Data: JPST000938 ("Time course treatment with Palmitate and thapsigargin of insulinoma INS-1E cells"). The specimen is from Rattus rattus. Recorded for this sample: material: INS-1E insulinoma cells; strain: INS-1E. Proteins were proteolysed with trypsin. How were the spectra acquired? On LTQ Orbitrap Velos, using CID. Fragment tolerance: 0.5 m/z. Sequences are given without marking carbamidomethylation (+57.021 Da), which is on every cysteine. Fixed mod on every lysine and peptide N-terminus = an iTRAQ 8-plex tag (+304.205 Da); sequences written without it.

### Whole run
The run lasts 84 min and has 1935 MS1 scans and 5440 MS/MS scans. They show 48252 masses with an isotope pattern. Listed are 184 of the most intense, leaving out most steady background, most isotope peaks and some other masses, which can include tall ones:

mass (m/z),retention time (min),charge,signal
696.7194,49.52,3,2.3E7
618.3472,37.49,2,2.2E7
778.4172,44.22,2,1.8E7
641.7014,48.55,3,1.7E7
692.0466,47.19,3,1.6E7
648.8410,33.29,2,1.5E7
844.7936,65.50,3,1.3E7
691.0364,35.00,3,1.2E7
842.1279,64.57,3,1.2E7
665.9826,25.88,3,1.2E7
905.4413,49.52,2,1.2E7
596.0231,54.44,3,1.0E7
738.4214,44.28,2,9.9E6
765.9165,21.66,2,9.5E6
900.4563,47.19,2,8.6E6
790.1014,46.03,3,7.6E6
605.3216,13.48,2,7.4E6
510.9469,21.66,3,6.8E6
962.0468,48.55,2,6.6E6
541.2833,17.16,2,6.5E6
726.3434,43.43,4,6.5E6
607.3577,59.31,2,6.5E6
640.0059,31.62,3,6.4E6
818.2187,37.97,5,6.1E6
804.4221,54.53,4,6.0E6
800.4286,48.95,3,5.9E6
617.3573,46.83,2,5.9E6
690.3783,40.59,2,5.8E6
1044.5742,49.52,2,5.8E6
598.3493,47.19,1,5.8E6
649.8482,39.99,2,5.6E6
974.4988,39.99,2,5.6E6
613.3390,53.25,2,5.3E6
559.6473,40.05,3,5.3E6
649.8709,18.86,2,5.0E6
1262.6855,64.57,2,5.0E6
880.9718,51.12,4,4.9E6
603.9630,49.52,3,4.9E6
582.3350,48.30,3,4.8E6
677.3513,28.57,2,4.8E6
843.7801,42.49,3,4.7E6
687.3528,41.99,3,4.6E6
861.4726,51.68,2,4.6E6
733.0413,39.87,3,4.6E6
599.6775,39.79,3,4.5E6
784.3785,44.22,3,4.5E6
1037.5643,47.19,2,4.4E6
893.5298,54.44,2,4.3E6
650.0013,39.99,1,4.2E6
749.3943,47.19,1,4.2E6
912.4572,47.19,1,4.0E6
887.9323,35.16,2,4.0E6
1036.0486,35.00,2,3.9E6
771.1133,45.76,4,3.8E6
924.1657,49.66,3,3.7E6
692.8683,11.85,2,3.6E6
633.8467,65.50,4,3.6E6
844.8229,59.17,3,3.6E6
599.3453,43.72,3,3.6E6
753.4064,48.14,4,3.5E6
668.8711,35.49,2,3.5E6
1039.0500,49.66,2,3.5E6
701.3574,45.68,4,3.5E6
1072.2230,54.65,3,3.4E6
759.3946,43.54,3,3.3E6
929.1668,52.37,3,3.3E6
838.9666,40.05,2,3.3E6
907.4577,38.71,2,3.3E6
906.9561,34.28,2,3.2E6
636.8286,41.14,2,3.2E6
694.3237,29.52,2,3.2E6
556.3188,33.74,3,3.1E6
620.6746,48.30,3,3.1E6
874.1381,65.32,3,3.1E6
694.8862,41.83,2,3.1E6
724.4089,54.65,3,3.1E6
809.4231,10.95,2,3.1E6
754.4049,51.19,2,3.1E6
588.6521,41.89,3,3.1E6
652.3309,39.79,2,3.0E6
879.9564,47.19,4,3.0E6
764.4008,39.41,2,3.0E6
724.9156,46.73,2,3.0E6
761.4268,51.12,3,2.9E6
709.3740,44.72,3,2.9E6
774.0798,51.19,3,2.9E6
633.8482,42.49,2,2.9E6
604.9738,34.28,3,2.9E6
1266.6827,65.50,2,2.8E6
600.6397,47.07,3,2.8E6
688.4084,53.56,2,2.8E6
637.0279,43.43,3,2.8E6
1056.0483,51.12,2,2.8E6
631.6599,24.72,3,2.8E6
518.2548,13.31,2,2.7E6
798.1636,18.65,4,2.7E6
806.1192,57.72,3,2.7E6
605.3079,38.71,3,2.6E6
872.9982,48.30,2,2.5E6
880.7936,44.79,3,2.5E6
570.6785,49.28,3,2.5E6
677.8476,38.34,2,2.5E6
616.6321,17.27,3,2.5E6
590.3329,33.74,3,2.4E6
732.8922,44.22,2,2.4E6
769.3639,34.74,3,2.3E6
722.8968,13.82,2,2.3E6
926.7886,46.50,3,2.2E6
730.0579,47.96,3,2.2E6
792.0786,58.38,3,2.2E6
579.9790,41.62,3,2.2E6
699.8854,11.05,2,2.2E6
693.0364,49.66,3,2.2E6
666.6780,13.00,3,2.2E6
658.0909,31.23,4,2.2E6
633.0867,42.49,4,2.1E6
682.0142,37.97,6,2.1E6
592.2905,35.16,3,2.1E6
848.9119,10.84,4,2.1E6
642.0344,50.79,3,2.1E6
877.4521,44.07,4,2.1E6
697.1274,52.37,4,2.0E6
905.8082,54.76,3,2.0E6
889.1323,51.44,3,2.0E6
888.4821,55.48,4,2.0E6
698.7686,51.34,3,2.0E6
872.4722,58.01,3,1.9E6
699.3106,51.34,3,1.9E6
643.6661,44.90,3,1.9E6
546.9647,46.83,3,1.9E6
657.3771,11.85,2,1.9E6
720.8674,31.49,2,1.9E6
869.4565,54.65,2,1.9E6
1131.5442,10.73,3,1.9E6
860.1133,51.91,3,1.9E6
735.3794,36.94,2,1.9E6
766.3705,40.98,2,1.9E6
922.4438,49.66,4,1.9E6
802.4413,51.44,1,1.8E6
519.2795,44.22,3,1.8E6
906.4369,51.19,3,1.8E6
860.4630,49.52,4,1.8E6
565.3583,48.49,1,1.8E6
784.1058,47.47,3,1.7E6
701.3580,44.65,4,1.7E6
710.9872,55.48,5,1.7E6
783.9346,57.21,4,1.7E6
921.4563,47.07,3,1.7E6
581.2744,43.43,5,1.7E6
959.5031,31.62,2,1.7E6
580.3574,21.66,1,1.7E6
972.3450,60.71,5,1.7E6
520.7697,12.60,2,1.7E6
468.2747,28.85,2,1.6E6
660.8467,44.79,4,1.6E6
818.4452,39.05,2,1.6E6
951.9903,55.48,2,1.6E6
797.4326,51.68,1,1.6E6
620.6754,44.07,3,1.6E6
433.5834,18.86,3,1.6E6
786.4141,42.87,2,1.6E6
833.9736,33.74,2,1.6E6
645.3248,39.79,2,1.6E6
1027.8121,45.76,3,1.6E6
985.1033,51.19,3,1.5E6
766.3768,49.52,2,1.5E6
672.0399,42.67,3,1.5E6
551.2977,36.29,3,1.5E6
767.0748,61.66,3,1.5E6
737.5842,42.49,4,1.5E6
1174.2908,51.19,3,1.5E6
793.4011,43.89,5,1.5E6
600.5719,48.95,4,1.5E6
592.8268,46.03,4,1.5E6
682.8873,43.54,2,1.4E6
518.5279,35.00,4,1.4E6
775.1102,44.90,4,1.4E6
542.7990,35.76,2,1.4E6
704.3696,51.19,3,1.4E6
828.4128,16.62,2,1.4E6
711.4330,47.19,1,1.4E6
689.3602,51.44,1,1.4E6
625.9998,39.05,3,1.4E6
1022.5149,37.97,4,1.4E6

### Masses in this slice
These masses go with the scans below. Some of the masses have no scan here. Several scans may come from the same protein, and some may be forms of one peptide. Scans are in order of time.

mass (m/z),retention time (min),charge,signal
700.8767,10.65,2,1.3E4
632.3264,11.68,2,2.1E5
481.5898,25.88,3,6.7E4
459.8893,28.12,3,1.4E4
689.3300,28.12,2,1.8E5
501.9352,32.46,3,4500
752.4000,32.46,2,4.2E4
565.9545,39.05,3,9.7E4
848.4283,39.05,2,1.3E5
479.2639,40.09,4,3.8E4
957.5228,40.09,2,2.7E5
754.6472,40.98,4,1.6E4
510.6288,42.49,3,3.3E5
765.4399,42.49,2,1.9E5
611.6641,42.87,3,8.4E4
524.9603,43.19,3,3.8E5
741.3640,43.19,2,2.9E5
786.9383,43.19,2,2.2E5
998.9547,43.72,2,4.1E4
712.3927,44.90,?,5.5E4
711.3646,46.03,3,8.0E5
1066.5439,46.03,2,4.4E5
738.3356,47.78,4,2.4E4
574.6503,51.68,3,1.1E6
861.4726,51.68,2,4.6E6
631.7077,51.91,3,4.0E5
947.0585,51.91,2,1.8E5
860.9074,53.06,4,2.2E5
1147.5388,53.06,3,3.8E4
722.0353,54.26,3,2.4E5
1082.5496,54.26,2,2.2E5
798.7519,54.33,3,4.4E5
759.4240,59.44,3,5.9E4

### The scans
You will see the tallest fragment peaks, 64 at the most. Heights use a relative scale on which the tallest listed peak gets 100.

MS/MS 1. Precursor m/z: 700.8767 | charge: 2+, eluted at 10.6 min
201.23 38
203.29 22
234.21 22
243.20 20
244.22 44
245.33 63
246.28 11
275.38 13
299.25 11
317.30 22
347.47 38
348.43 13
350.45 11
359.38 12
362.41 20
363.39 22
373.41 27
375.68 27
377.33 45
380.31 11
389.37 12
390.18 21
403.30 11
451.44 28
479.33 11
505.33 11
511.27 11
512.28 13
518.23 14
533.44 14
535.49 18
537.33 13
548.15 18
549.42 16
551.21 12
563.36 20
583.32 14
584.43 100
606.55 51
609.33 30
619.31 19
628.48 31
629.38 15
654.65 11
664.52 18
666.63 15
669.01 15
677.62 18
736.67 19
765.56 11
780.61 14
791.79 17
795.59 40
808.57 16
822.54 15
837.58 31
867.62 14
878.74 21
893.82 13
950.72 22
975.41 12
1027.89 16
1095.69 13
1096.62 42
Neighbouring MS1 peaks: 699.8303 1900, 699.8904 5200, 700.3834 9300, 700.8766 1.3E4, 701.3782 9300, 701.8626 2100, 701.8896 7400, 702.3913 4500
Annotated peaks: 606.55 -> b3+, 795.59 -> y5+, 609.33 -> y3+, 451.44 -> y1+, 950.72 -> b7+, 362.41 -> b1+
First choice: GEDGESAK (prob. 65%); DADTQDK (prob. 10%)
More than one sequence is compatible with the scan.
Protein: RCR-type E3 ubiquitin transferase (Mycbp2, A0A8I6A2N3, Rattus norvegicus), if the peptide is right

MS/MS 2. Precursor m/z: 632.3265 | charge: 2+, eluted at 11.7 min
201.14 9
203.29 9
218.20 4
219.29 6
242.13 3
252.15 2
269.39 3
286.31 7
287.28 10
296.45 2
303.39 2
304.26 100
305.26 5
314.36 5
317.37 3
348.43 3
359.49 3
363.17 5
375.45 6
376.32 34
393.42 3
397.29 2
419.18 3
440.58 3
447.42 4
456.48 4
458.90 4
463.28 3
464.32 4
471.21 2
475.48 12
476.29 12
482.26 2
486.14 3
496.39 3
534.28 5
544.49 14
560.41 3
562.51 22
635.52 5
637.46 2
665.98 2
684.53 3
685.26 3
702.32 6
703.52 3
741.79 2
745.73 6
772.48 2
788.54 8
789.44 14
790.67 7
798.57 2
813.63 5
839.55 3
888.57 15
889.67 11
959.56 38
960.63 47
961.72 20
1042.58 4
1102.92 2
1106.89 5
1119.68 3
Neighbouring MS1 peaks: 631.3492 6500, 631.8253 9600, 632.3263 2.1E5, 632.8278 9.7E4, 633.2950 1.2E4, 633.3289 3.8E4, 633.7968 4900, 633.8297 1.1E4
Annotated peaks: 304.26 -> y2+, 960.63 -> b7+, 376.32 -> b1+, 562.51 -> b3+, 961.72 -> b7+ isotope, 888.57 -> y8+, 544.49 -> b3-H2O+, 789.44 -> y7+, 476.29 -> y4+, 475.48 -> b2+, 287.28 -> y2-NH3+, 788.54 -> b5+, 286.31 -> y2-H2O+, 702.32 -> y6+, 447.42 -> a2+, 419.18 -> y3+, 348.43 -> a1+, 703.52 -> y6+ isotope, 772.48 -> y7-NH3+
First choice: AVSPEGDER (prob. 99%)
Protein: Rho GTPase activating protein 32 (Arhgap32, A0ABK0LN08, Rattus norvegicus)

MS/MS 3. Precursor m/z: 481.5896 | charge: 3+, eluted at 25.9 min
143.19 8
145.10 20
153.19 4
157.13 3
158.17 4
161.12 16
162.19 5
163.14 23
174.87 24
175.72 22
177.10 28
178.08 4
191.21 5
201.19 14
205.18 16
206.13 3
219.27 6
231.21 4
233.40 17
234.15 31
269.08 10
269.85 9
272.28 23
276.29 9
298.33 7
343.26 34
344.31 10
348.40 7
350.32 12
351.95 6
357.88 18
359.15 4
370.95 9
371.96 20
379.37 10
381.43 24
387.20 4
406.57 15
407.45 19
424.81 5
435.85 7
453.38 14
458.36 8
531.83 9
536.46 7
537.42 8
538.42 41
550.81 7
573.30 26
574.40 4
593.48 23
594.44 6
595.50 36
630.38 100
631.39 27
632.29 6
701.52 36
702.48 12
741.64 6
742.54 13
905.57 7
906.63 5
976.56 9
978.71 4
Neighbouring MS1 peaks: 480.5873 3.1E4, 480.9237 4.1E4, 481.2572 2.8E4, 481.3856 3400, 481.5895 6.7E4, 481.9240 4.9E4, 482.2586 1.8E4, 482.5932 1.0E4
Annotated peaks: none
First choice: no reliable match

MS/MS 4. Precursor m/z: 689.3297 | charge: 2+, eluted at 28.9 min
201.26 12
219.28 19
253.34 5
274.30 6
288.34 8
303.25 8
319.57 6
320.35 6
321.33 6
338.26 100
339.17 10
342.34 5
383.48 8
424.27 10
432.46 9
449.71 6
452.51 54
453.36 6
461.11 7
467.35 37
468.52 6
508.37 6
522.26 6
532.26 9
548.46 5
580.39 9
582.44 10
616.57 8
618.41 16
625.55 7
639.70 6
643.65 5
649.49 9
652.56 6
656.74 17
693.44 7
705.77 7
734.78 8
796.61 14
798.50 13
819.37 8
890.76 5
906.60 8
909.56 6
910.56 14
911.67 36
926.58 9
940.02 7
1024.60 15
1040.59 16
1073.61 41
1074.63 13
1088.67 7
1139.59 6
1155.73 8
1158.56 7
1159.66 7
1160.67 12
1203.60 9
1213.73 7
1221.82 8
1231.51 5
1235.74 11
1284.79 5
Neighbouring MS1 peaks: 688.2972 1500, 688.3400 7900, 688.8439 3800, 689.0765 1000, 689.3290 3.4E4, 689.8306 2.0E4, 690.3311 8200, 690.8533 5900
Annotated peaks: 338.26 -> y2+, 452.51 -> b1+, 467.35 -> y3+, 911.67 -> b5+, 1040.59 -> b6+, 796.61 -> b4+, 798.50 -> y6+, 582.44 -> y4+, 926.58 -> y7+, 580.39 -> b2+, 1203.60 -> b7+, 649.49 -> b3-H2O+, 693.44 -> y5-H2O+, 321.33 -> y2-NH3+, 468.52 -> y3+ isotope, 453.36 -> b1+ isotope, 909.56 -> y7-NH3+
First choice: FQSEDEYR (prob. 99%)
Protein: Junction mediating and regulatory protein, p53 cofactor (Jmy, M0R8J3, Rattus norvegicus)

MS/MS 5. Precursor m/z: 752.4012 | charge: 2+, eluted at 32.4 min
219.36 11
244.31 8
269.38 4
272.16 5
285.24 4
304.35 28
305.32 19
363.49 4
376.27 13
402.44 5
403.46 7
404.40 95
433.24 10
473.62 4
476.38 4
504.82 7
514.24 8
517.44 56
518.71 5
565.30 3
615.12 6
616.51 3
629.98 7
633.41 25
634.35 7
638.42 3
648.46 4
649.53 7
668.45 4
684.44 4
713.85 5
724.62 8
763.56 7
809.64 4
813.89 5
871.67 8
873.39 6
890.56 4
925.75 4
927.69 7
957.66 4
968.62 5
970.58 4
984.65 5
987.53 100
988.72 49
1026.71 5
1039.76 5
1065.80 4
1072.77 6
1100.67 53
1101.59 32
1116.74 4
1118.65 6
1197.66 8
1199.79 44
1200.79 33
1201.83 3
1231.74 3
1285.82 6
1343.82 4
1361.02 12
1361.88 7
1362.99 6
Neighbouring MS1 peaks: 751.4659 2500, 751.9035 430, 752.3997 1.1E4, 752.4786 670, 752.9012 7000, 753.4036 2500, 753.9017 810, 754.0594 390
Annotated peaks: 987.53 -> y8+, 404.40 -> b1+, 517.44 -> b2+, 1100.67 -> y9+, 988.72 -> y8+ isotope, 1101.59 -> y9+ isotope, 304.35 -> y2+, 633.41 -> y5+, 376.27 -> a1+, 433.24 -> y3+, 871.67 -> b5+, 724.62 -> b4-H2O+, 634.35 -> y5+ isotope, 873.39 -> y7-NH3+, 970.58 -> y8-NH3+, 925.75 -> b6-NH3+, 890.56 -> y7+
First choice: VLPQEAEEER (prob. 99%)
Protein: StAR-related lipid transfer protein 3 (Stard3, A0A9K3Y7H2, Rattus norvegicus)

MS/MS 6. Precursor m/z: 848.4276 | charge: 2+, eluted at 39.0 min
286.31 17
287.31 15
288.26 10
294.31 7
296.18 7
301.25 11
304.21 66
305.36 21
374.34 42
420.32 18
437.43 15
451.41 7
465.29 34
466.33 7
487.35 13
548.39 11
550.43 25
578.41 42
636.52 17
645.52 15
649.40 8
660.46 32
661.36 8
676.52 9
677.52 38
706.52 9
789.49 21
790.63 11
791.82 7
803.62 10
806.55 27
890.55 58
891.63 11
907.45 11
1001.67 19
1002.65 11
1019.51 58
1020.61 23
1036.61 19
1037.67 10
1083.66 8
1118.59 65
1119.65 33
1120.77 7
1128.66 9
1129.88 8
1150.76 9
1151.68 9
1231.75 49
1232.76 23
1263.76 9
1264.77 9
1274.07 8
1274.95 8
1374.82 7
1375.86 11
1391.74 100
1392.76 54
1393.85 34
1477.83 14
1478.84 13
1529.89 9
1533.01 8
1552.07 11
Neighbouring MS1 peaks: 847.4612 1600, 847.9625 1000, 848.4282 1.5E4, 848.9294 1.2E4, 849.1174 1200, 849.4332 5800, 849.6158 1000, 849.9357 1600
Annotated peaks: 304.21 -> y2+, 1118.59 -> y9+, 1019.51 -> y8+, 890.55 -> y7+, 1231.75 -> y10+, 578.41 -> b2+, 677.52 -> b3+, 465.29 -> b1+, 1119.65 -> y9+ isotope, 660.46 -> y5+, 806.55 -> b4+, 550.43 -> a2+, 1020.61 -> y8+ isotope, 1232.76 -> y10+ isotope, 789.49 -> y6+, 1036.61 -> b6+, 286.31 -> y2-H2O+, 437.43 -> a1+, 790.63 -> y6+ isotope, 907.45 -> b5+, 891.63 -> y7+ isotope, 1037.67 -> b6+ isotope, 1263.76 -> b8+, 1264.77 -> b8+ isotope, 1150.76 -> b7+, 649.40 -> a3+, 661.36 -> y5+ isotope, 466.33 -> b1+ isotope, 1374.82 -> b9-H2O+
First choice: CIVETENLEER (prob. 99%)
Protein: Son of sevenless homolog 1 (Drosophila) (Sos1, A6H9Q3, Rattus norvegicus)

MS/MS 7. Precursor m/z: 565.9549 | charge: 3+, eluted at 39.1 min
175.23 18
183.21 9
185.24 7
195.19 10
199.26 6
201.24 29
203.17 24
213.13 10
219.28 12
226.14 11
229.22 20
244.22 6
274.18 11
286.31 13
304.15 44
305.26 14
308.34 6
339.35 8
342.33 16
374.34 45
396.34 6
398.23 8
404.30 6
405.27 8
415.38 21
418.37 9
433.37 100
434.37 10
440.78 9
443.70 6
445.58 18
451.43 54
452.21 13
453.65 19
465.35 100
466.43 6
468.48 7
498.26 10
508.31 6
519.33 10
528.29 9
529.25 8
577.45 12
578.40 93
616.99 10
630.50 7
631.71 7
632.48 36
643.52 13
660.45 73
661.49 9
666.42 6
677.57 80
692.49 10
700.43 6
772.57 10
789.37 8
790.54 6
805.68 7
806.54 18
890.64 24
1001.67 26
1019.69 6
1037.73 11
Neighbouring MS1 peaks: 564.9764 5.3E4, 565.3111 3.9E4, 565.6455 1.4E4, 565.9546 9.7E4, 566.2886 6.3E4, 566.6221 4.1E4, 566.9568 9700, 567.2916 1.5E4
The same neutral mass as scan 6, at another charge and at about the same time. Recurring here: that scan's b2+, b3+, b4+, y2+, y5+, y6+, y7+ and y8+.
Annotated peaks: 433.37 -> y3+, 465.35 -> b1+, 578.40 -> b2+, 677.57 -> b3+, 660.45 -> y5+, 304.15 -> y2+, 632.48 -> b8++, 890.64 -> y7+, 415.38 -> y3-H2O+, 175.23 -> y1+, 806.54 -> b4+, 445.58 -> b5-H2O++ or y7++, 286.31 -> y2-H2O+, 434.37 -> y3+ isotope, 661.49 -> y5+ isotope, 789.37 -> y6+, 1019.69 -> y8+, 466.43 -> b1+ isotope
First choice: CIVETENLEER (prob. 99%)
Protein: Son of sevenless homolog 1 (Drosophila) (Sos1, A6H9Q3, Rattus norvegicus)

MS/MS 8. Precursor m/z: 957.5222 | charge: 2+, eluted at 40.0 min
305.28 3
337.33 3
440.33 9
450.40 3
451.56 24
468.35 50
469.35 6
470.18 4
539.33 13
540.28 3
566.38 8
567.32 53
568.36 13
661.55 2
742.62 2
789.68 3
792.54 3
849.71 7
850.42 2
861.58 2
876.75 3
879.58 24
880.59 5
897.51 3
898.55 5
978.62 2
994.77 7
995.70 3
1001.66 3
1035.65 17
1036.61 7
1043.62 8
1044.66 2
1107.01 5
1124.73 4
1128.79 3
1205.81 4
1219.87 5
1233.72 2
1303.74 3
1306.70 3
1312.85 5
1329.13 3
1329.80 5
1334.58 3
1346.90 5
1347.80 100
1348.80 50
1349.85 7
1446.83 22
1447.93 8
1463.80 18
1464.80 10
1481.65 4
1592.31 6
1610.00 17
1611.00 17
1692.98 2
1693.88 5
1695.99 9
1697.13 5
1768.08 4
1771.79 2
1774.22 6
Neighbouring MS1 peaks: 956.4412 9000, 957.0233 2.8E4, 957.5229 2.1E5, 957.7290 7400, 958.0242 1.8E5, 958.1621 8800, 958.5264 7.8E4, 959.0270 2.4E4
Annotated peaks: 1347.80 -> y9+, 567.32 -> b2+, 468.35 -> b1+, 451.56 -> y1+, 879.58 -> y5+, 1446.83 -> y10+, 1463.80 -> b10+, 1035.65 -> b6+, 568.36 -> b2+ isotope, 539.33 -> a2+, 1464.80 -> b10+ isotope, 440.33 -> a1+, 1447.93 -> y10+ isotope, 566.38 -> y2+, 1036.61 -> b6+ isotope, 469.35 -> b1+ isotope, 880.59 -> y5+ isotope, 1329.80 -> y9-H2O+, 1219.87 -> b8+, 792.54 -> b4+, 1233.72 -> y8-NH3+, 861.58 -> y5-H2O+
First choice: YVPQQDALEDK (prob. 99%)
Protein: FERM, ARHGEF and pleckstrin domain-containing protein 1 (Farp1, F1LYQ8, Rattus norvegicus)

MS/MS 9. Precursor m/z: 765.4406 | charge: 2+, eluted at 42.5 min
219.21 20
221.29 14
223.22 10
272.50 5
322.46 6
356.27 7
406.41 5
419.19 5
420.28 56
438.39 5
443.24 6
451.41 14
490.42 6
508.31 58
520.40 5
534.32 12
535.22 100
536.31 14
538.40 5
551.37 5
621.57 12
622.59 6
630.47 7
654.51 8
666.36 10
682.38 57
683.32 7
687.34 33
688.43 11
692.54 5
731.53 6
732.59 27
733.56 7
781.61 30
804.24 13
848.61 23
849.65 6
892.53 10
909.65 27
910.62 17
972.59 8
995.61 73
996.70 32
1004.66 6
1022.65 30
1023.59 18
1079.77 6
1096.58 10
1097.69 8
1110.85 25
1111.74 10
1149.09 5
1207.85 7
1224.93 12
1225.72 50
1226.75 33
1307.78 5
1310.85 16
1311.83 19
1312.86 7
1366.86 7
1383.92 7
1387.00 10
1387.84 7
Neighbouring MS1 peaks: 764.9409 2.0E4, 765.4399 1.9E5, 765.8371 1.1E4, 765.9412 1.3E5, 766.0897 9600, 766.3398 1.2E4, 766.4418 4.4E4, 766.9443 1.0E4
Annotated peaks: 535.22 -> b2+, 995.61 -> y6+, 508.31 -> y2+, 682.38 -> b3+, 420.28 -> b1+, 996.70 -> y6+ isotope, 781.61 -> b4+, 1022.65 -> b6+, 732.59 -> y4-NH3+, 909.65 -> b5+, 1110.85 -> y7+, 848.61 -> y5+, 1023.59 -> b6+ isotope, 910.62 -> b5+ isotope, 451.41 -> y1+, 536.31 -> b2+ isotope, 621.57 -> y3+, 1111.74 -> y7+ isotope, 892.53 -> b5-NH3+, 654.51 -> a3+, 733.56 -> y4-NH3+ isotope, 683.32 -> b3+ isotope, 731.53 -> y4-H2O+, 1079.77 -> b7+, 490.42 -> y2-H2O+, 849.65 -> y5+ isotope, 622.59 -> y3+ isotope, 1004.66 -> b6-H2O+
First choice: DDFVQIGK (prob. 99%)
Protein: Nuclear pore membrane glycoprotein 210 (Nup210, P11654, Rattus norvegicus)

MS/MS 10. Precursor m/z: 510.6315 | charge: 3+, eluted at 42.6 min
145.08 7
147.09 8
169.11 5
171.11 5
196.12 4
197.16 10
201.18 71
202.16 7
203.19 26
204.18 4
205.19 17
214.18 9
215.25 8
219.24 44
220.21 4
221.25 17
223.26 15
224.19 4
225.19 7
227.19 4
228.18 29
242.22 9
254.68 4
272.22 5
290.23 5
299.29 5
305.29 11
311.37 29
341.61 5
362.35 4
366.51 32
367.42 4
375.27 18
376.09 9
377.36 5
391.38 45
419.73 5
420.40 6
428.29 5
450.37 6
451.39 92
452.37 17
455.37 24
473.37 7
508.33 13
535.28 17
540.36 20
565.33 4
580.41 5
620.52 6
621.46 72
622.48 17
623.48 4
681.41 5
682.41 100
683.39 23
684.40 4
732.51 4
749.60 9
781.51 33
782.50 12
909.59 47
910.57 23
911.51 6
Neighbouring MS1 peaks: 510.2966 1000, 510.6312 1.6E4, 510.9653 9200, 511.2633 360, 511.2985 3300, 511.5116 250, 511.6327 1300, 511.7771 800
The same neutral mass as scan 9, at another charge and at about the same time. Recurring here: scan 9's b1+, b2+, b3+, b4+, b5+, y1+, y2+ and y3+.
Annotated peaks: 682.41 -> b3+, 451.39 -> y1+, 621.46 -> y3+, 909.59 -> b5+, 391.38 -> b4++, 781.51 -> b4+, 311.37 -> y3++, 455.37 -> b5++, 683.39 -> b3+ isotope, 910.57 -> b5+ isotope, 540.36 -> b7++, 375.27 -> y4++, 535.28 -> b2+, 452.37 -> y1+ isotope, 622.48 -> y3+ isotope, 508.33 -> y2+, 782.50 -> b4+ isotope, 749.60 -> y4+, 420.40 -> b1+, 732.51 -> y4-NH3+
First choice: DDFVQIGK (prob. 99%)
Protein: Nuclear pore membrane glycoprotein 210 (Nup210, P11654, Rattus norvegicus)

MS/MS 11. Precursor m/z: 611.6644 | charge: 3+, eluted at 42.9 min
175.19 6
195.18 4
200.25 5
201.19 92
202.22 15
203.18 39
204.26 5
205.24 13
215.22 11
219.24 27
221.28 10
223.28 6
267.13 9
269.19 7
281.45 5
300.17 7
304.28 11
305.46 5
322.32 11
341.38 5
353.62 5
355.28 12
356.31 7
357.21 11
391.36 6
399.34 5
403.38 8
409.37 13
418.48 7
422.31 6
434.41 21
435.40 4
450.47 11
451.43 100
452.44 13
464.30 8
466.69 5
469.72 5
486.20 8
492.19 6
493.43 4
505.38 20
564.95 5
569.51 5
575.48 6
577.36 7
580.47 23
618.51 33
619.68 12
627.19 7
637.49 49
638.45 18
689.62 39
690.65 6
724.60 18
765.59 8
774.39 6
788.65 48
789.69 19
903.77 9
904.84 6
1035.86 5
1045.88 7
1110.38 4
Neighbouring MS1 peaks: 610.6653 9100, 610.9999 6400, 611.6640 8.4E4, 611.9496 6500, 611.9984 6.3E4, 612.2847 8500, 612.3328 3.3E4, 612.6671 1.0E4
Annotated peaks: 451.43 -> y3+, 618.51 -> b5-H2O++ or y7-H2O++, 580.47 -> b2+ or y4+, 434.41 -> y3-NH3+, 304.28 -> y2+, 765.59 -> b7++, 175.19 -> y1+, 435.40 -> y3-NH3+ isotope
First choice: M[Oxidation]QIQKEM[Oxidation]ER (prob. 45%)
Protein: SKI2 subunit of superkiller complex (Skic2, A0ABK0KVJ4, Rattus norvegicus), if the peptide is right

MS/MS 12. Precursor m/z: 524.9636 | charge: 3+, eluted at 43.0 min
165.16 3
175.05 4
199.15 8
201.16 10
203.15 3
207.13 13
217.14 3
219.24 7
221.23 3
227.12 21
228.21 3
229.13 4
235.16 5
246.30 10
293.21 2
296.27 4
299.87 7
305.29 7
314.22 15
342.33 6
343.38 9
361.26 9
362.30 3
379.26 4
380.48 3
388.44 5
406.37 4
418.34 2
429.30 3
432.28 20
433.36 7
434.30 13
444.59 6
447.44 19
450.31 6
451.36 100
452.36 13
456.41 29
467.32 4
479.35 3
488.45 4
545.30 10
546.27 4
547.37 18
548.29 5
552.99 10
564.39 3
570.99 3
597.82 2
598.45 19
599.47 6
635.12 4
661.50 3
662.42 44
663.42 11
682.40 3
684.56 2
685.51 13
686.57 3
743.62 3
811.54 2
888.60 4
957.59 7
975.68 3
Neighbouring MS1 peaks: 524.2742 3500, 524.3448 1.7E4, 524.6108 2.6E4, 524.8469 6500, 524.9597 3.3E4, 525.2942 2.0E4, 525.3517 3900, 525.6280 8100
Annotated peaks: 451.36 -> y1+, 662.42 -> b3+, 456.41 -> y5++, 598.45 -> y2+, 447.44 -> y5-H2O++, 547.37 -> b2+, 452.36 -> y1+ isotope, 685.51 -> y3+, 434.30 -> b1+, 663.42 -> b3+ isotope, 552.99 -> b7-H2O++, 343.38 -> y3++, 599.47 -> y2+ isotope, 548.29 -> b2+ isotope, 406.37 -> a1+, 888.60 -> b5+, 686.57 -> y3+ isotope, 975.68 -> b6+
First choice: EIDPESFK (prob. 99%)
Protein: UTP20 small subunit processome component (Utp20, F1LXT3, Rattus norvegicus)

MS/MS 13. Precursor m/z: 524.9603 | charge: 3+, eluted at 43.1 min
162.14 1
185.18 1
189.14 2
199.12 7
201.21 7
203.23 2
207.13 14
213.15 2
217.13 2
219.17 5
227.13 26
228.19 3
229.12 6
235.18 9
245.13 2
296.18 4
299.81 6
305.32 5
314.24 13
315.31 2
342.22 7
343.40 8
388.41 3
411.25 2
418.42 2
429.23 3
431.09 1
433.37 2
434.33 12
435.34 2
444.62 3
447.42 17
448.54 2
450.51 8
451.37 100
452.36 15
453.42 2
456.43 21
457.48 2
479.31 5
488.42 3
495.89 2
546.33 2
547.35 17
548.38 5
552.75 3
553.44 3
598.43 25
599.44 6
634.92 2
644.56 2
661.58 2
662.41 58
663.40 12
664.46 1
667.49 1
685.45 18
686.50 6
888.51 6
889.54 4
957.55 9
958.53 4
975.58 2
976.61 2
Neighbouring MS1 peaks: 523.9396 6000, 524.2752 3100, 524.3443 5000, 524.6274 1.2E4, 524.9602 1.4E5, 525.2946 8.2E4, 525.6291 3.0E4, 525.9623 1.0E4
The same precursor as scan 12 and at about the same time. The peaks in common include that scan's b3+, b5+, b6+, y1+, y2+, y3+, y3++ and y5++.
Annotated peaks: 451.37 -> y1+, 662.41 -> b3+, 598.43 -> y2+, 456.43 -> y5++, 685.45 -> y3+, 547.35 -> b2+, 447.42 -> y5-H2O++, 452.36 -> y1+ isotope, 663.40 -> b3+ isotope, 434.33 -> b1+, 957.55 -> b6-H2O+, 343.40 -> y3++, 299.81 -> y2++, 599.44 -> y2+ isotope, 888.51 -> b5+, 686.50 -> y3+ isotope, 548.38 -> b2+ isotope, 479.31 -> b6-H2O++, 958.53 -> b6-H2O+ isotope, 889.54 -> b5+ isotope, 488.42 -> b6++, 975.58 -> b6+, 433.37 -> y1-H2O+, 435.34 -> b1+ isotope
First choice: EIDPESFK (prob. 99%)
Protein: UTP20 small subunit processome component (Utp20, F1LXT3, Rattus norvegicus)

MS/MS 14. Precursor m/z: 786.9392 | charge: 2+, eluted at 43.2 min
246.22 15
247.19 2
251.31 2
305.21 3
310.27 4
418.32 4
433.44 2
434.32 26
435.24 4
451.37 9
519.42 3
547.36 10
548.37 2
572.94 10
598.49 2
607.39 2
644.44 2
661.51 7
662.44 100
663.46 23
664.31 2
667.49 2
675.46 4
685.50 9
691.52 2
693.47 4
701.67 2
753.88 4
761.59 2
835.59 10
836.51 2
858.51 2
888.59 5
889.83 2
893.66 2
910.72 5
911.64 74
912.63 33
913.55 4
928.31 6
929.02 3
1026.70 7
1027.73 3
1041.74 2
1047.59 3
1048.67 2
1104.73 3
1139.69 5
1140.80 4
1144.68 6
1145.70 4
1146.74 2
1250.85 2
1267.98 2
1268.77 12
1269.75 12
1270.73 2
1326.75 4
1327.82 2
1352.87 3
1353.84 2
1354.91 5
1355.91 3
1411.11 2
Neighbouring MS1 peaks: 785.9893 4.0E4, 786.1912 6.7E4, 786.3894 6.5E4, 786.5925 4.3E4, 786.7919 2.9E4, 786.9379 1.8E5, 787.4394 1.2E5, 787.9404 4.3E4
The same neutral mass as scan 13, in a different charge state and at about the same time. Recurring here: scan 13's b1+, b2+, b3+, b5+, y1+, y2+ and y3+.
Annotated peaks: 662.44 -> b3+, 911.64 -> y5+, 912.63 -> y5+ isotope, 434.32 -> b1+, 663.46 -> b3+ isotope, 547.36 -> b2+, 685.50 -> y3+, 451.37 -> y1+, 1026.70 -> y6+, 1139.69 -> y7+, 888.59 -> b5+, 1140.80 -> y7+ isotope, 435.24 -> b1+ isotope, 1027.73 -> y6+ isotope, 519.42 -> a2+, 1104.73 -> b7-H2O+, 548.37 -> b2+ isotope, 893.66 -> y5-H2O+, 598.49 -> y2+, 433.44 -> y1-H2O+, 644.44 -> b3-H2O+, 667.49 -> y3-H2O+
First choice: EIDPESFK (prob. 99%)
Protein: UTP20 small subunit processome component (Utp20, F1LXT3, Rattus norvegicus)

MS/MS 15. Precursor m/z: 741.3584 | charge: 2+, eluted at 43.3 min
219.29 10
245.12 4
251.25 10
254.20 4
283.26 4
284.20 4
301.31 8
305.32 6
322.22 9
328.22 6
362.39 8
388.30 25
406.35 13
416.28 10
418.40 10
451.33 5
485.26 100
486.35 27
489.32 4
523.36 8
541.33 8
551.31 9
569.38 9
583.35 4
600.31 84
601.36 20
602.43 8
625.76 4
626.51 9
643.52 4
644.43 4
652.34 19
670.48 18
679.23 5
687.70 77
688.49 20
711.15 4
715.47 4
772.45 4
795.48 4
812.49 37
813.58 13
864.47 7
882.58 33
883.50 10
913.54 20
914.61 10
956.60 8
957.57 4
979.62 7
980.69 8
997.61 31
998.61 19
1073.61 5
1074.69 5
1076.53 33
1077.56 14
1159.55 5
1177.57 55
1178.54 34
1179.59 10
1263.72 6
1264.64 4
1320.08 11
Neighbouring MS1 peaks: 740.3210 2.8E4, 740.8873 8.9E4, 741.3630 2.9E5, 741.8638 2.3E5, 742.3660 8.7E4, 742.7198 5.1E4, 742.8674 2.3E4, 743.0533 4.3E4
Annotated peaks: 485.26 -> y3+, 600.31 -> y4+, 812.49 -> y6+, 882.58 -> b5+, 1076.53 -> y8+, 997.61 -> b6+, 486.35 -> y3+ isotope, 601.36 -> y4+ isotope, 913.54 -> y7+, 998.61 -> b6+ isotope, 652.34 -> b3-H2O+, 670.48 -> b3+, 1077.56 -> y8+ isotope, 406.35 -> b1+, 813.58 -> y6+ isotope, 914.61 -> y7+ isotope, 883.50 -> b5+ isotope, 569.38 -> b2+, 551.31 -> b2-H2O+, 322.22 -> y2+, 541.33 -> a2+, 979.62 -> b6-H2O+, 864.47 -> b5-H2O+, 305.32 -> y2-NH3+, 795.48 -> y6-NH3+, 715.47 -> y5+, 583.35 -> y4-NH3+
First choice: TYTPDDYFR (prob. 90%)
Protein: Synaptotagmin-17 (Syt17, Q62807, Rattus norvegicus)

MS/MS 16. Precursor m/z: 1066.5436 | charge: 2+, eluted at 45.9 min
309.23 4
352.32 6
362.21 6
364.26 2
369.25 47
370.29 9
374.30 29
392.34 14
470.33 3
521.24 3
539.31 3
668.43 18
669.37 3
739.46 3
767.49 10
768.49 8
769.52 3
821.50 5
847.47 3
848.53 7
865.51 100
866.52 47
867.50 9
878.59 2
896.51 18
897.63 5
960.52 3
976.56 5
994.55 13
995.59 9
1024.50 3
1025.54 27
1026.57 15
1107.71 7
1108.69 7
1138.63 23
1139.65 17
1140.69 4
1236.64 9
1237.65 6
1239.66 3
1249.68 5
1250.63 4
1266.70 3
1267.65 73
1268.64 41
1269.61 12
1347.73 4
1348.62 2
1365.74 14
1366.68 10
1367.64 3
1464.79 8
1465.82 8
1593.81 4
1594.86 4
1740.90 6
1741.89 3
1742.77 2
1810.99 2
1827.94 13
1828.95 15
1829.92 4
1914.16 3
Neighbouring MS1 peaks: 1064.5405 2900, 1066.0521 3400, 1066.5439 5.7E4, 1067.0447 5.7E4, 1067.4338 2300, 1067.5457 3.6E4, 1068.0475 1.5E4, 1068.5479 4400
Annotated peaks: 865.51 -> y8+, 1267.65 -> b8+, 369.25 -> y3+, 866.52 -> y8+ isotope, 1268.64 -> b8+ isotope, 1025.54 -> b6+, 1138.63 -> b7+, 896.51 -> b5+, 668.43 -> b3+, 1139.65 -> b7+ isotope, 1026.57 -> b6+ isotope, 1365.74 -> y12+, 392.34 -> b1+, 994.55 -> y9+, 767.49 -> b4+, 1366.68 -> y12+ isotope, 995.59 -> y9+ isotope, 370.29 -> y3+ isotope, 1236.64 -> y11+, 1465.82 -> y13+ isotope, 1464.79 -> y13+, 768.49 -> y7+, 1107.71 -> y10+, 848.53 -> y8-NH3+, 1237.65 -> y11+ isotope, 352.32 -> y3-NH3+, 1740.90 -> y15+, 897.63 -> b5+ isotope, 976.56 -> y9-H2O+, 1249.68 -> b8-H2O+, 1593.81 -> y14+, 1594.86 -> y14+ isotope, 1347.73 -> y12-H2O+, 1250.63 -> b8-H2O+ isotope, 739.46 -> a4+, 847.47 -> y8-H2O+, 769.52 -> y7+ isotope, 521.24 -> b2-H2O+, 1741.89 -> y15+ isotope, 470.33 -> y4+, 669.37 -> b3+ isotope, 1239.66 -> a8+, 364.26 -> a1+, 878.59 -> b5-H2O+
First choice: SFEVEEIEPPNSTPPR (prob. 99%)
Protein: Septin-9 (Septin9, A6HL12, Rattus norvegicus)

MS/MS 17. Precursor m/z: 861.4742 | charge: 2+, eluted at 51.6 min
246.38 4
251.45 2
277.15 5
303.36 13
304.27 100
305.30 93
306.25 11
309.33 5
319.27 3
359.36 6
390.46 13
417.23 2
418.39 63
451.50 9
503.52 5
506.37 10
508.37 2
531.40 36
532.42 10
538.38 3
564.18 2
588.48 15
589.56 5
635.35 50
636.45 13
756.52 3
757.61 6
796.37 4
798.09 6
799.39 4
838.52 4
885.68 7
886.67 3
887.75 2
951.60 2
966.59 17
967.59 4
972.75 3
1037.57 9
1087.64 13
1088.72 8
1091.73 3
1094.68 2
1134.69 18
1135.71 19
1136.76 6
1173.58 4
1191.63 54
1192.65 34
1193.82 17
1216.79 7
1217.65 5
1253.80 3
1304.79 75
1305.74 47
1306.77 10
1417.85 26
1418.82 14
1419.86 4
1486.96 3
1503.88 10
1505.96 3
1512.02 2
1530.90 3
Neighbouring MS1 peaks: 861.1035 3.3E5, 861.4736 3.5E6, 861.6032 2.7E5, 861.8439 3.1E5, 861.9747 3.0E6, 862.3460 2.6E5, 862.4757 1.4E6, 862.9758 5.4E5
Annotated peaks: 1304.79 -> y12+, 418.39 -> b1+, 1191.63 -> y11+, 635.35 -> y5+, 1305.74 -> y12+ isotope, 531.40 -> b2+, 1192.65 -> y11+ isotope, 1134.69 -> y10+, 966.59 -> y8+, 588.48 -> b3+, 390.46 -> a1+, 1087.64 -> b8+, 636.45 -> y5+ isotope, 532.42 -> b2+ isotope, 506.37 -> y4+, 1037.57 -> y9+, 1088.72 -> b8+ isotope, 1216.79 -> b9+, 885.68 -> b6+, 359.36 -> y3+, 1217.65 -> b9+ isotope, 503.52 -> a2+, 589.56 -> b3+ isotope, 1173.58 -> y11-H2O+, 967.59 -> y8+ isotope, 246.38 -> y2+, 756.52 -> b5+, 886.67 -> b6+ isotope, 1530.90 -> b12-NH3+, 972.75 -> b7+
First choice: ILGPAESDEFLAR (prob. 99%)
Protein: E3 ubiquitin-protein ligase UBR4 (Ubr4, Q2TL32, Rattus norvegicus)

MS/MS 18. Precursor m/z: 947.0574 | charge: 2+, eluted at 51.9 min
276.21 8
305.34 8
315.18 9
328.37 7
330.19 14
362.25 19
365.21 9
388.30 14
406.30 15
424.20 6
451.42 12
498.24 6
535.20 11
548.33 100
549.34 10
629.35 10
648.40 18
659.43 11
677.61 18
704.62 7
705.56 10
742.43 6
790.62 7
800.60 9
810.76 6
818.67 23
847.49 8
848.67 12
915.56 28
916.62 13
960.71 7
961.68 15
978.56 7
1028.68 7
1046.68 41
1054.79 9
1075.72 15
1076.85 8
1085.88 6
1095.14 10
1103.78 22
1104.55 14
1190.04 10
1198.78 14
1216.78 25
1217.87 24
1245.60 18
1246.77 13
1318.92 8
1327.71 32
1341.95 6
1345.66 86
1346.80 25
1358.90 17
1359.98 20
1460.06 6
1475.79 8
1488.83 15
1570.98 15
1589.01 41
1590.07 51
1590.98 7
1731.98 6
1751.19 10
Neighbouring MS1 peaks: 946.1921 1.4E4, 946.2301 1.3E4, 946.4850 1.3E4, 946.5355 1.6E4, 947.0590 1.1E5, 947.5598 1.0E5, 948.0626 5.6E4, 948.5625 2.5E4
Annotated peaks: 548.33 -> y2+, 1345.66 -> b10+, 1046.68 -> b7+, 1327.71 -> b10-H2O+, 915.56 -> b6-H2O+, 1216.78 -> b9+, 1346.80 -> b10+ isotope, 1217.87 -> b9+ isotope, 818.67 -> b5+, 1103.78 -> b8+, 1245.60 -> y9+, 648.40 -> b3+, 677.61 -> y3+, 1358.90 -> y10+, 406.30 -> b1+, 1075.72 -> y7+, 1198.78 -> b9-H2O+, 916.62 -> b6-H2O+ isotope, 1246.77 -> y9+ isotope, 451.42 -> y1+, 535.20 -> b2+, 659.43 -> y3-H2O+, 705.56 -> b4+, 549.34 -> y2+ isotope, 800.60 -> b5-H2O+, 1076.85 -> y7+ isotope, 847.49 -> y5+, 1028.68 -> b7-H2O+, 960.71 -> y6+, 1085.88 -> b8-H2O+, 1341.95 -> y10-NH3+
First choice: TELGLDLGLEPK (prob. 99%)
Protein: Protein LYRIC (Mtdh, Q9Z1W6, Rattus norvegicus)

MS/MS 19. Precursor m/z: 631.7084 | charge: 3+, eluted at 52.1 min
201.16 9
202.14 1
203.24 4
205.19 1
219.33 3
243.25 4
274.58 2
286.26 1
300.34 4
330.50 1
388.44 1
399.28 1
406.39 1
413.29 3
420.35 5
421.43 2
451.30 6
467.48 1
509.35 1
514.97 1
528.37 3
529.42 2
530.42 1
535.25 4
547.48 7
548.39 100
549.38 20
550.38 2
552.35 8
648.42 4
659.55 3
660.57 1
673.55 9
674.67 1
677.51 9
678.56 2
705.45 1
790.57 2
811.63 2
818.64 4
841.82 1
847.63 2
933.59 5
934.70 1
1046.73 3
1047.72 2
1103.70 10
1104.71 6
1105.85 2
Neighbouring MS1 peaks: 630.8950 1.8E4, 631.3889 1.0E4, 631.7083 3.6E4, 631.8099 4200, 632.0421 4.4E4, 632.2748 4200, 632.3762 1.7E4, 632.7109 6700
Same neutral mass as scan 18, at another charge and at about the same time. Recurring here: scan 18's b2+, b3+, b5+, b7+, b8+, y1+, y2+ and y3+.
Annotated peaks: 548.39 -> y2+, 549.38 -> y2+ isotope, 1103.70 -> b8+, 673.55 -> b10++, 677.51 -> y3+, 552.35 -> b8++, 451.30 -> y1+, 1104.71 -> b8+ isotope, 933.59 -> b6+, 648.42 -> b3+, 818.64 -> b5+, 535.25 -> b2+, 1046.73 -> b7+, 659.55 -> y3-H2O+, 678.56 -> y3+ isotope, 1047.72 -> b7+ isotope, 660.57 -> y3-H2O+ isotope, 934.70 -> b6+ isotope
First choice: TELGLDLGLEPK (prob. 99%)
Protein: Protein LYRIC (Mtdh, Q9Z1W6, Rattus norvegicus)

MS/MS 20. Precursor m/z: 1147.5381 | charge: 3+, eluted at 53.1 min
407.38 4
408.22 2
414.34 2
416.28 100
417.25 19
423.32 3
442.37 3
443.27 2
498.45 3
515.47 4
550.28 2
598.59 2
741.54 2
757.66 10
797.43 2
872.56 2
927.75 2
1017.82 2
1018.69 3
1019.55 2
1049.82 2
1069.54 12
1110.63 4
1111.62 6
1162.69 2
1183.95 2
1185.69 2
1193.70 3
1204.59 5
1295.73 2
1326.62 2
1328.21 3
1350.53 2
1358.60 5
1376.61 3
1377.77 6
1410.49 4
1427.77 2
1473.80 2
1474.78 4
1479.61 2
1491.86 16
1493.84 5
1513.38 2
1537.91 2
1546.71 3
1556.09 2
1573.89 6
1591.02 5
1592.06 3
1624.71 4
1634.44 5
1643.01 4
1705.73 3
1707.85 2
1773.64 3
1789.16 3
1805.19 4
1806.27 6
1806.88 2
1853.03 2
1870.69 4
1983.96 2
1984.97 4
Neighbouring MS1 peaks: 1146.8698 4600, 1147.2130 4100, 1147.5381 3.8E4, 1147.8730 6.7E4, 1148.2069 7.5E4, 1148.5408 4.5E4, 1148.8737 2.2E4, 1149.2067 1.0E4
Annotated peaks: 416.28 -> y3+, 417.25 -> y3+ isotope, 1491.86 -> y12+, 757.66 -> y6+, 1591.02 -> y13+, 1110.63 -> b6+, 1474.78 -> y12-NH3+, 515.47 -> y4+, 1705.73 -> y14+, 1376.61 -> y11+, 1592.06 -> y13+ isotope, 442.37 -> b1+, 1193.70 -> b7-H2O+, 414.34 -> a1+, 1473.80 -> y12-H2O+, 598.59 -> b2+, 1513.38 -> b22++, 1983.96 -> y16+
First choice: HRFSYDTFVDYDVDEDDM[Oxidation]INQVLQR (prob. 99%)
Protein: E3 ubiquitin-protein ligase RNF114 (Rnf114, Q6J2U6, Rattus norvegicus)

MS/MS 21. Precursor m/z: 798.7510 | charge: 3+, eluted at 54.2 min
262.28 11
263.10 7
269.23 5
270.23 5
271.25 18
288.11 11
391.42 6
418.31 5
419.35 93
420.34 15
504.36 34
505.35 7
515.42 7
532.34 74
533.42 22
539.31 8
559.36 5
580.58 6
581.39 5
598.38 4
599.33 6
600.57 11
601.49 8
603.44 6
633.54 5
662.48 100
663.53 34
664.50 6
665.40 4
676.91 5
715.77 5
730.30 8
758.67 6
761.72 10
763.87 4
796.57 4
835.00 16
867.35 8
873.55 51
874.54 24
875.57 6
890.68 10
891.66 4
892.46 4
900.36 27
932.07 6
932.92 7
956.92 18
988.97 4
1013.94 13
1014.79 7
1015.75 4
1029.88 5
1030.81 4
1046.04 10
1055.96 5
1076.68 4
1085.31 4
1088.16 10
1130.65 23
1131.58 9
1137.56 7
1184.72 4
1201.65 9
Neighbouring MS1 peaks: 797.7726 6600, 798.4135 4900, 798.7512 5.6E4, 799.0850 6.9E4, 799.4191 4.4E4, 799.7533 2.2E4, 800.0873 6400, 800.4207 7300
Annotated peaks: 662.48 -> y5+, 419.35 -> b1+, 532.34 -> b2+, 873.55 -> b5+, 663.53 -> y5+ isotope, 504.36 -> a2+, 874.54 -> b5+ isotope, 1130.65 -> b8+, 533.42 -> b2+ isotope, 271.25 -> y2-NH3+, 420.34 -> b1+ isotope, 761.72 -> y13++, 890.68 -> y7+, 1131.58 -> b8+ isotope, 391.42 -> a1+, 270.23 -> y2-H2O+, 559.36 -> y9++, 891.66 -> y7+ isotope
First choice: NIPEDAADM[Oxidation]ARLDFNLIR (prob. 99%)
Protein: Bifunctional purine biosynthesis protein ATIC (Atic, O35567, Rattus norvegicus)

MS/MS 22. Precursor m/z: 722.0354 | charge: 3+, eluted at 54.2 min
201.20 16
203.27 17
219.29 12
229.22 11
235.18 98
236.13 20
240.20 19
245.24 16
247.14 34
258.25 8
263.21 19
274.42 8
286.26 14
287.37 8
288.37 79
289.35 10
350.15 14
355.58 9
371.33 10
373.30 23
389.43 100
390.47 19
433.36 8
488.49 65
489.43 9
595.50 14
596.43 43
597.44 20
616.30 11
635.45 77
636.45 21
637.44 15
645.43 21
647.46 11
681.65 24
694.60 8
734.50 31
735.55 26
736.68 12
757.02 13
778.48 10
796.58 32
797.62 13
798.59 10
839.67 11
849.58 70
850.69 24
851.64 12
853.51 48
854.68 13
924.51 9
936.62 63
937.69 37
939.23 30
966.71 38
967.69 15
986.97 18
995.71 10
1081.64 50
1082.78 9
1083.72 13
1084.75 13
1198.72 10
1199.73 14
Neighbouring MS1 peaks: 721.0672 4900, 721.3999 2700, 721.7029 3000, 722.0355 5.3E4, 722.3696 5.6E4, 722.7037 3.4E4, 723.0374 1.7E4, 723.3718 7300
Annotated peaks: 389.43 -> y3+, 288.37 -> y2+, 635.45 -> y5+, 849.58 -> y7+, 488.49 -> y4+, 936.62 -> y8+, 1081.64 -> b8+, 853.51 -> b6+, 596.43 -> b3+, 966.71 -> b7+, 937.69 -> y8+ isotope, 796.58 -> b5+, 734.50 -> y6+, 939.23 -> b15++, 850.69 -> y7+ isotope, 636.45 -> y5+ isotope, 597.44 -> b3+ isotope, 390.47 -> y3+ isotope, 967.69 -> b7+ isotope, 854.68 -> b6+ isotope, 797.62 -> b5+ isotope, 1083.72 -> y9+, 647.46 -> y11-H2O++, 995.71 -> b16++, 1198.72 -> y10+, 778.48 -> b5-H2O+, 371.33 -> y3-H2O+, 489.43 -> y4+ isotope, 1082.78 -> b8+ isotope
First choice: SGM[Oxidation]ISGLDFSDVM[Oxidation]VTIR (prob. 99%)
Protein: Electrogenic aspartate/glutamate antiporter SLC25A12, mitochondrial (Slc25a12, F1LX07, Rattus norvegicus)

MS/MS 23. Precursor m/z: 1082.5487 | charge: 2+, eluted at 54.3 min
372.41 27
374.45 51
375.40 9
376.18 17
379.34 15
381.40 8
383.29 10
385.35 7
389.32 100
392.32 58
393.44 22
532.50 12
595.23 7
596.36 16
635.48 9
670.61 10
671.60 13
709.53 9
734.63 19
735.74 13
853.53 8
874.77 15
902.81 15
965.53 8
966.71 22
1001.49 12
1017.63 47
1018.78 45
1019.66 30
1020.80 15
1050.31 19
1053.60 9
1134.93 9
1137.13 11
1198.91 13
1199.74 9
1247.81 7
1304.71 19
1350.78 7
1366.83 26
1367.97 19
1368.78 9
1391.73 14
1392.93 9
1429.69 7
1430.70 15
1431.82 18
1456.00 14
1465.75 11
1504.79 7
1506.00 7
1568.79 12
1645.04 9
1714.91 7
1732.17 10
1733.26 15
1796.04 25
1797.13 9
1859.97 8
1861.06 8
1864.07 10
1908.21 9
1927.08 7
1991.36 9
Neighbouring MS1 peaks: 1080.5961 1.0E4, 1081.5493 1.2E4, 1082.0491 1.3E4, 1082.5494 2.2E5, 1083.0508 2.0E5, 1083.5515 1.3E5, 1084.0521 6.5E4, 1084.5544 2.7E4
Same neutral mass as scan 22, in a different charge state and at about the same time. Shared peaks include that scan's b3+, b6+, b7+, y3+, y5+ and y6+.
Annotated peaks: 389.32 -> y3+, 392.32 -> b1+, 966.71 -> b7+, 393.44 -> b1+ isotope, 734.63 -> y6+, 596.36 -> b3+, 1430.70 -> b11+, 1568.79 -> y14+, 709.53 -> b4+, 635.48 -> y5+, 1053.60 -> a8+, 1368.78 -> y12+, 853.53 -> b6+, 1861.06 -> b15-NH3+ isotope, 1859.97 -> b15-NH3+, 1350.78 -> y12-H2O+
First choice: SGM[Oxidation]ISGLDFSDVM[Oxidation]VTIR (prob. 99%)
Protein: Electrogenic aspartate/glutamate antiporter SLC25A12, mitochondrial (Slc25a12, F1LX07, Rattus norvegicus)

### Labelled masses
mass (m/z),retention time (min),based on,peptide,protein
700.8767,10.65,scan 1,GEDGESAK (uncertain),"Mycbp2, if the peptide is right"
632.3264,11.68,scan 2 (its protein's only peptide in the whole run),AVSPEGDER,Arhgap32 (rests on one peptide)
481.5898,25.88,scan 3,unknown,-
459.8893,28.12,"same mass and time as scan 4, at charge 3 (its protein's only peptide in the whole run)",FQSEDEYR,Jmy (rests on one peptide)
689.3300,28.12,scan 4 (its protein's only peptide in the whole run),FQSEDEYR,Jmy (rests on one peptide)
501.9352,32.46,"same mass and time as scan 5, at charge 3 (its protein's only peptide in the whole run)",VLPQEAEEER,Stard3 (rests on one peptide)
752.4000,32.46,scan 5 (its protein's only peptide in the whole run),VLPQEAEEER,Stard3 (rests on one peptide)
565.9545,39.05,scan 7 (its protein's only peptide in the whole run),CIVETENLEER,Sos1 (rests on one peptide)
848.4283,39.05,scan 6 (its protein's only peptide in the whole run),CIVETENLEER,Sos1 (rests on one peptide)
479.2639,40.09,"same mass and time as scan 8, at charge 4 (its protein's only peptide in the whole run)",YVPQQDALEDK,Farp1 (rests on one peptide)
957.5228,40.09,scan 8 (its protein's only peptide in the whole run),YVPQQDALEDK,Farp1 (rests on one peptide)
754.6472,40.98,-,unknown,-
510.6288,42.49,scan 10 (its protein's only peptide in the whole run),DDFVQIGK,Nup210 (rests on one peptide)
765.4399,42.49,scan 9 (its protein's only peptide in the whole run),DDFVQIGK,Nup210 (rests on one peptide)
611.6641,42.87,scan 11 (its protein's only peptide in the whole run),M[Oxidation]QIQKEM[Oxidation]ER (only a guess),"Skic2, if the peptide is right (rests on one peptide)"
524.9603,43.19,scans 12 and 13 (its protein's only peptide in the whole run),EIDPESFK,Utp20 (rests on one peptide)
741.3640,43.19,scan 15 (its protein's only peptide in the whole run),TYTPDDYFR,Syt17 (rests on one peptide)
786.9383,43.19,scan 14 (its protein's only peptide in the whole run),EIDPESFK,Utp20 (rests on one peptide)
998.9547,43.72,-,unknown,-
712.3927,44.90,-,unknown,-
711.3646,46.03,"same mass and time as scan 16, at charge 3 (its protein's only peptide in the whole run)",SFEVEEIEPPNSTPPR,Septin9 (rests on one peptide)
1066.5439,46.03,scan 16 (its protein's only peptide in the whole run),SFEVEEIEPPNSTPPR,Septin9 (rests on one peptide)
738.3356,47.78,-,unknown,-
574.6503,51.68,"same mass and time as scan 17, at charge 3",ILGPAESDEFLAR,Ubr4
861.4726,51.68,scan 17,ILGPAESDEFLAR,Ubr4
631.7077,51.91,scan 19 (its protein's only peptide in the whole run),TELGLDLGLEPK,Mtdh (rests on one peptide)
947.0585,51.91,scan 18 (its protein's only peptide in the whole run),TELGLDLGLEPK,Mtdh (rests on one peptide)
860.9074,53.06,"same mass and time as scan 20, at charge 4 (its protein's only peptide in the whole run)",HRFSYDTFVDYDVDEDDM[Oxidation]INQVLQR,Rnf114 (rests on one peptide)
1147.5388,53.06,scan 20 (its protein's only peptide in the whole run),HRFSYDTFVDYDVDEDDM[Oxidation]INQVLQR,Rnf114 (rests on one peptide)
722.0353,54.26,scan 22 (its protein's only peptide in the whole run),SGM[Oxidation]ISGLDFSDVM[Oxidation]VTIR,Slc25a12 (rests on one peptide)
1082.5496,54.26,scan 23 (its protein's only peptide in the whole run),SGM[Oxidation]ISGLDFSDVM[Oxidation]VTIR,Slc25a12 (rests on one peptide)
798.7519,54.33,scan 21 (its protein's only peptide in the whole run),NIPEDAADM[Oxidation]ARLDFNLIR,Atic (rests on one peptide)
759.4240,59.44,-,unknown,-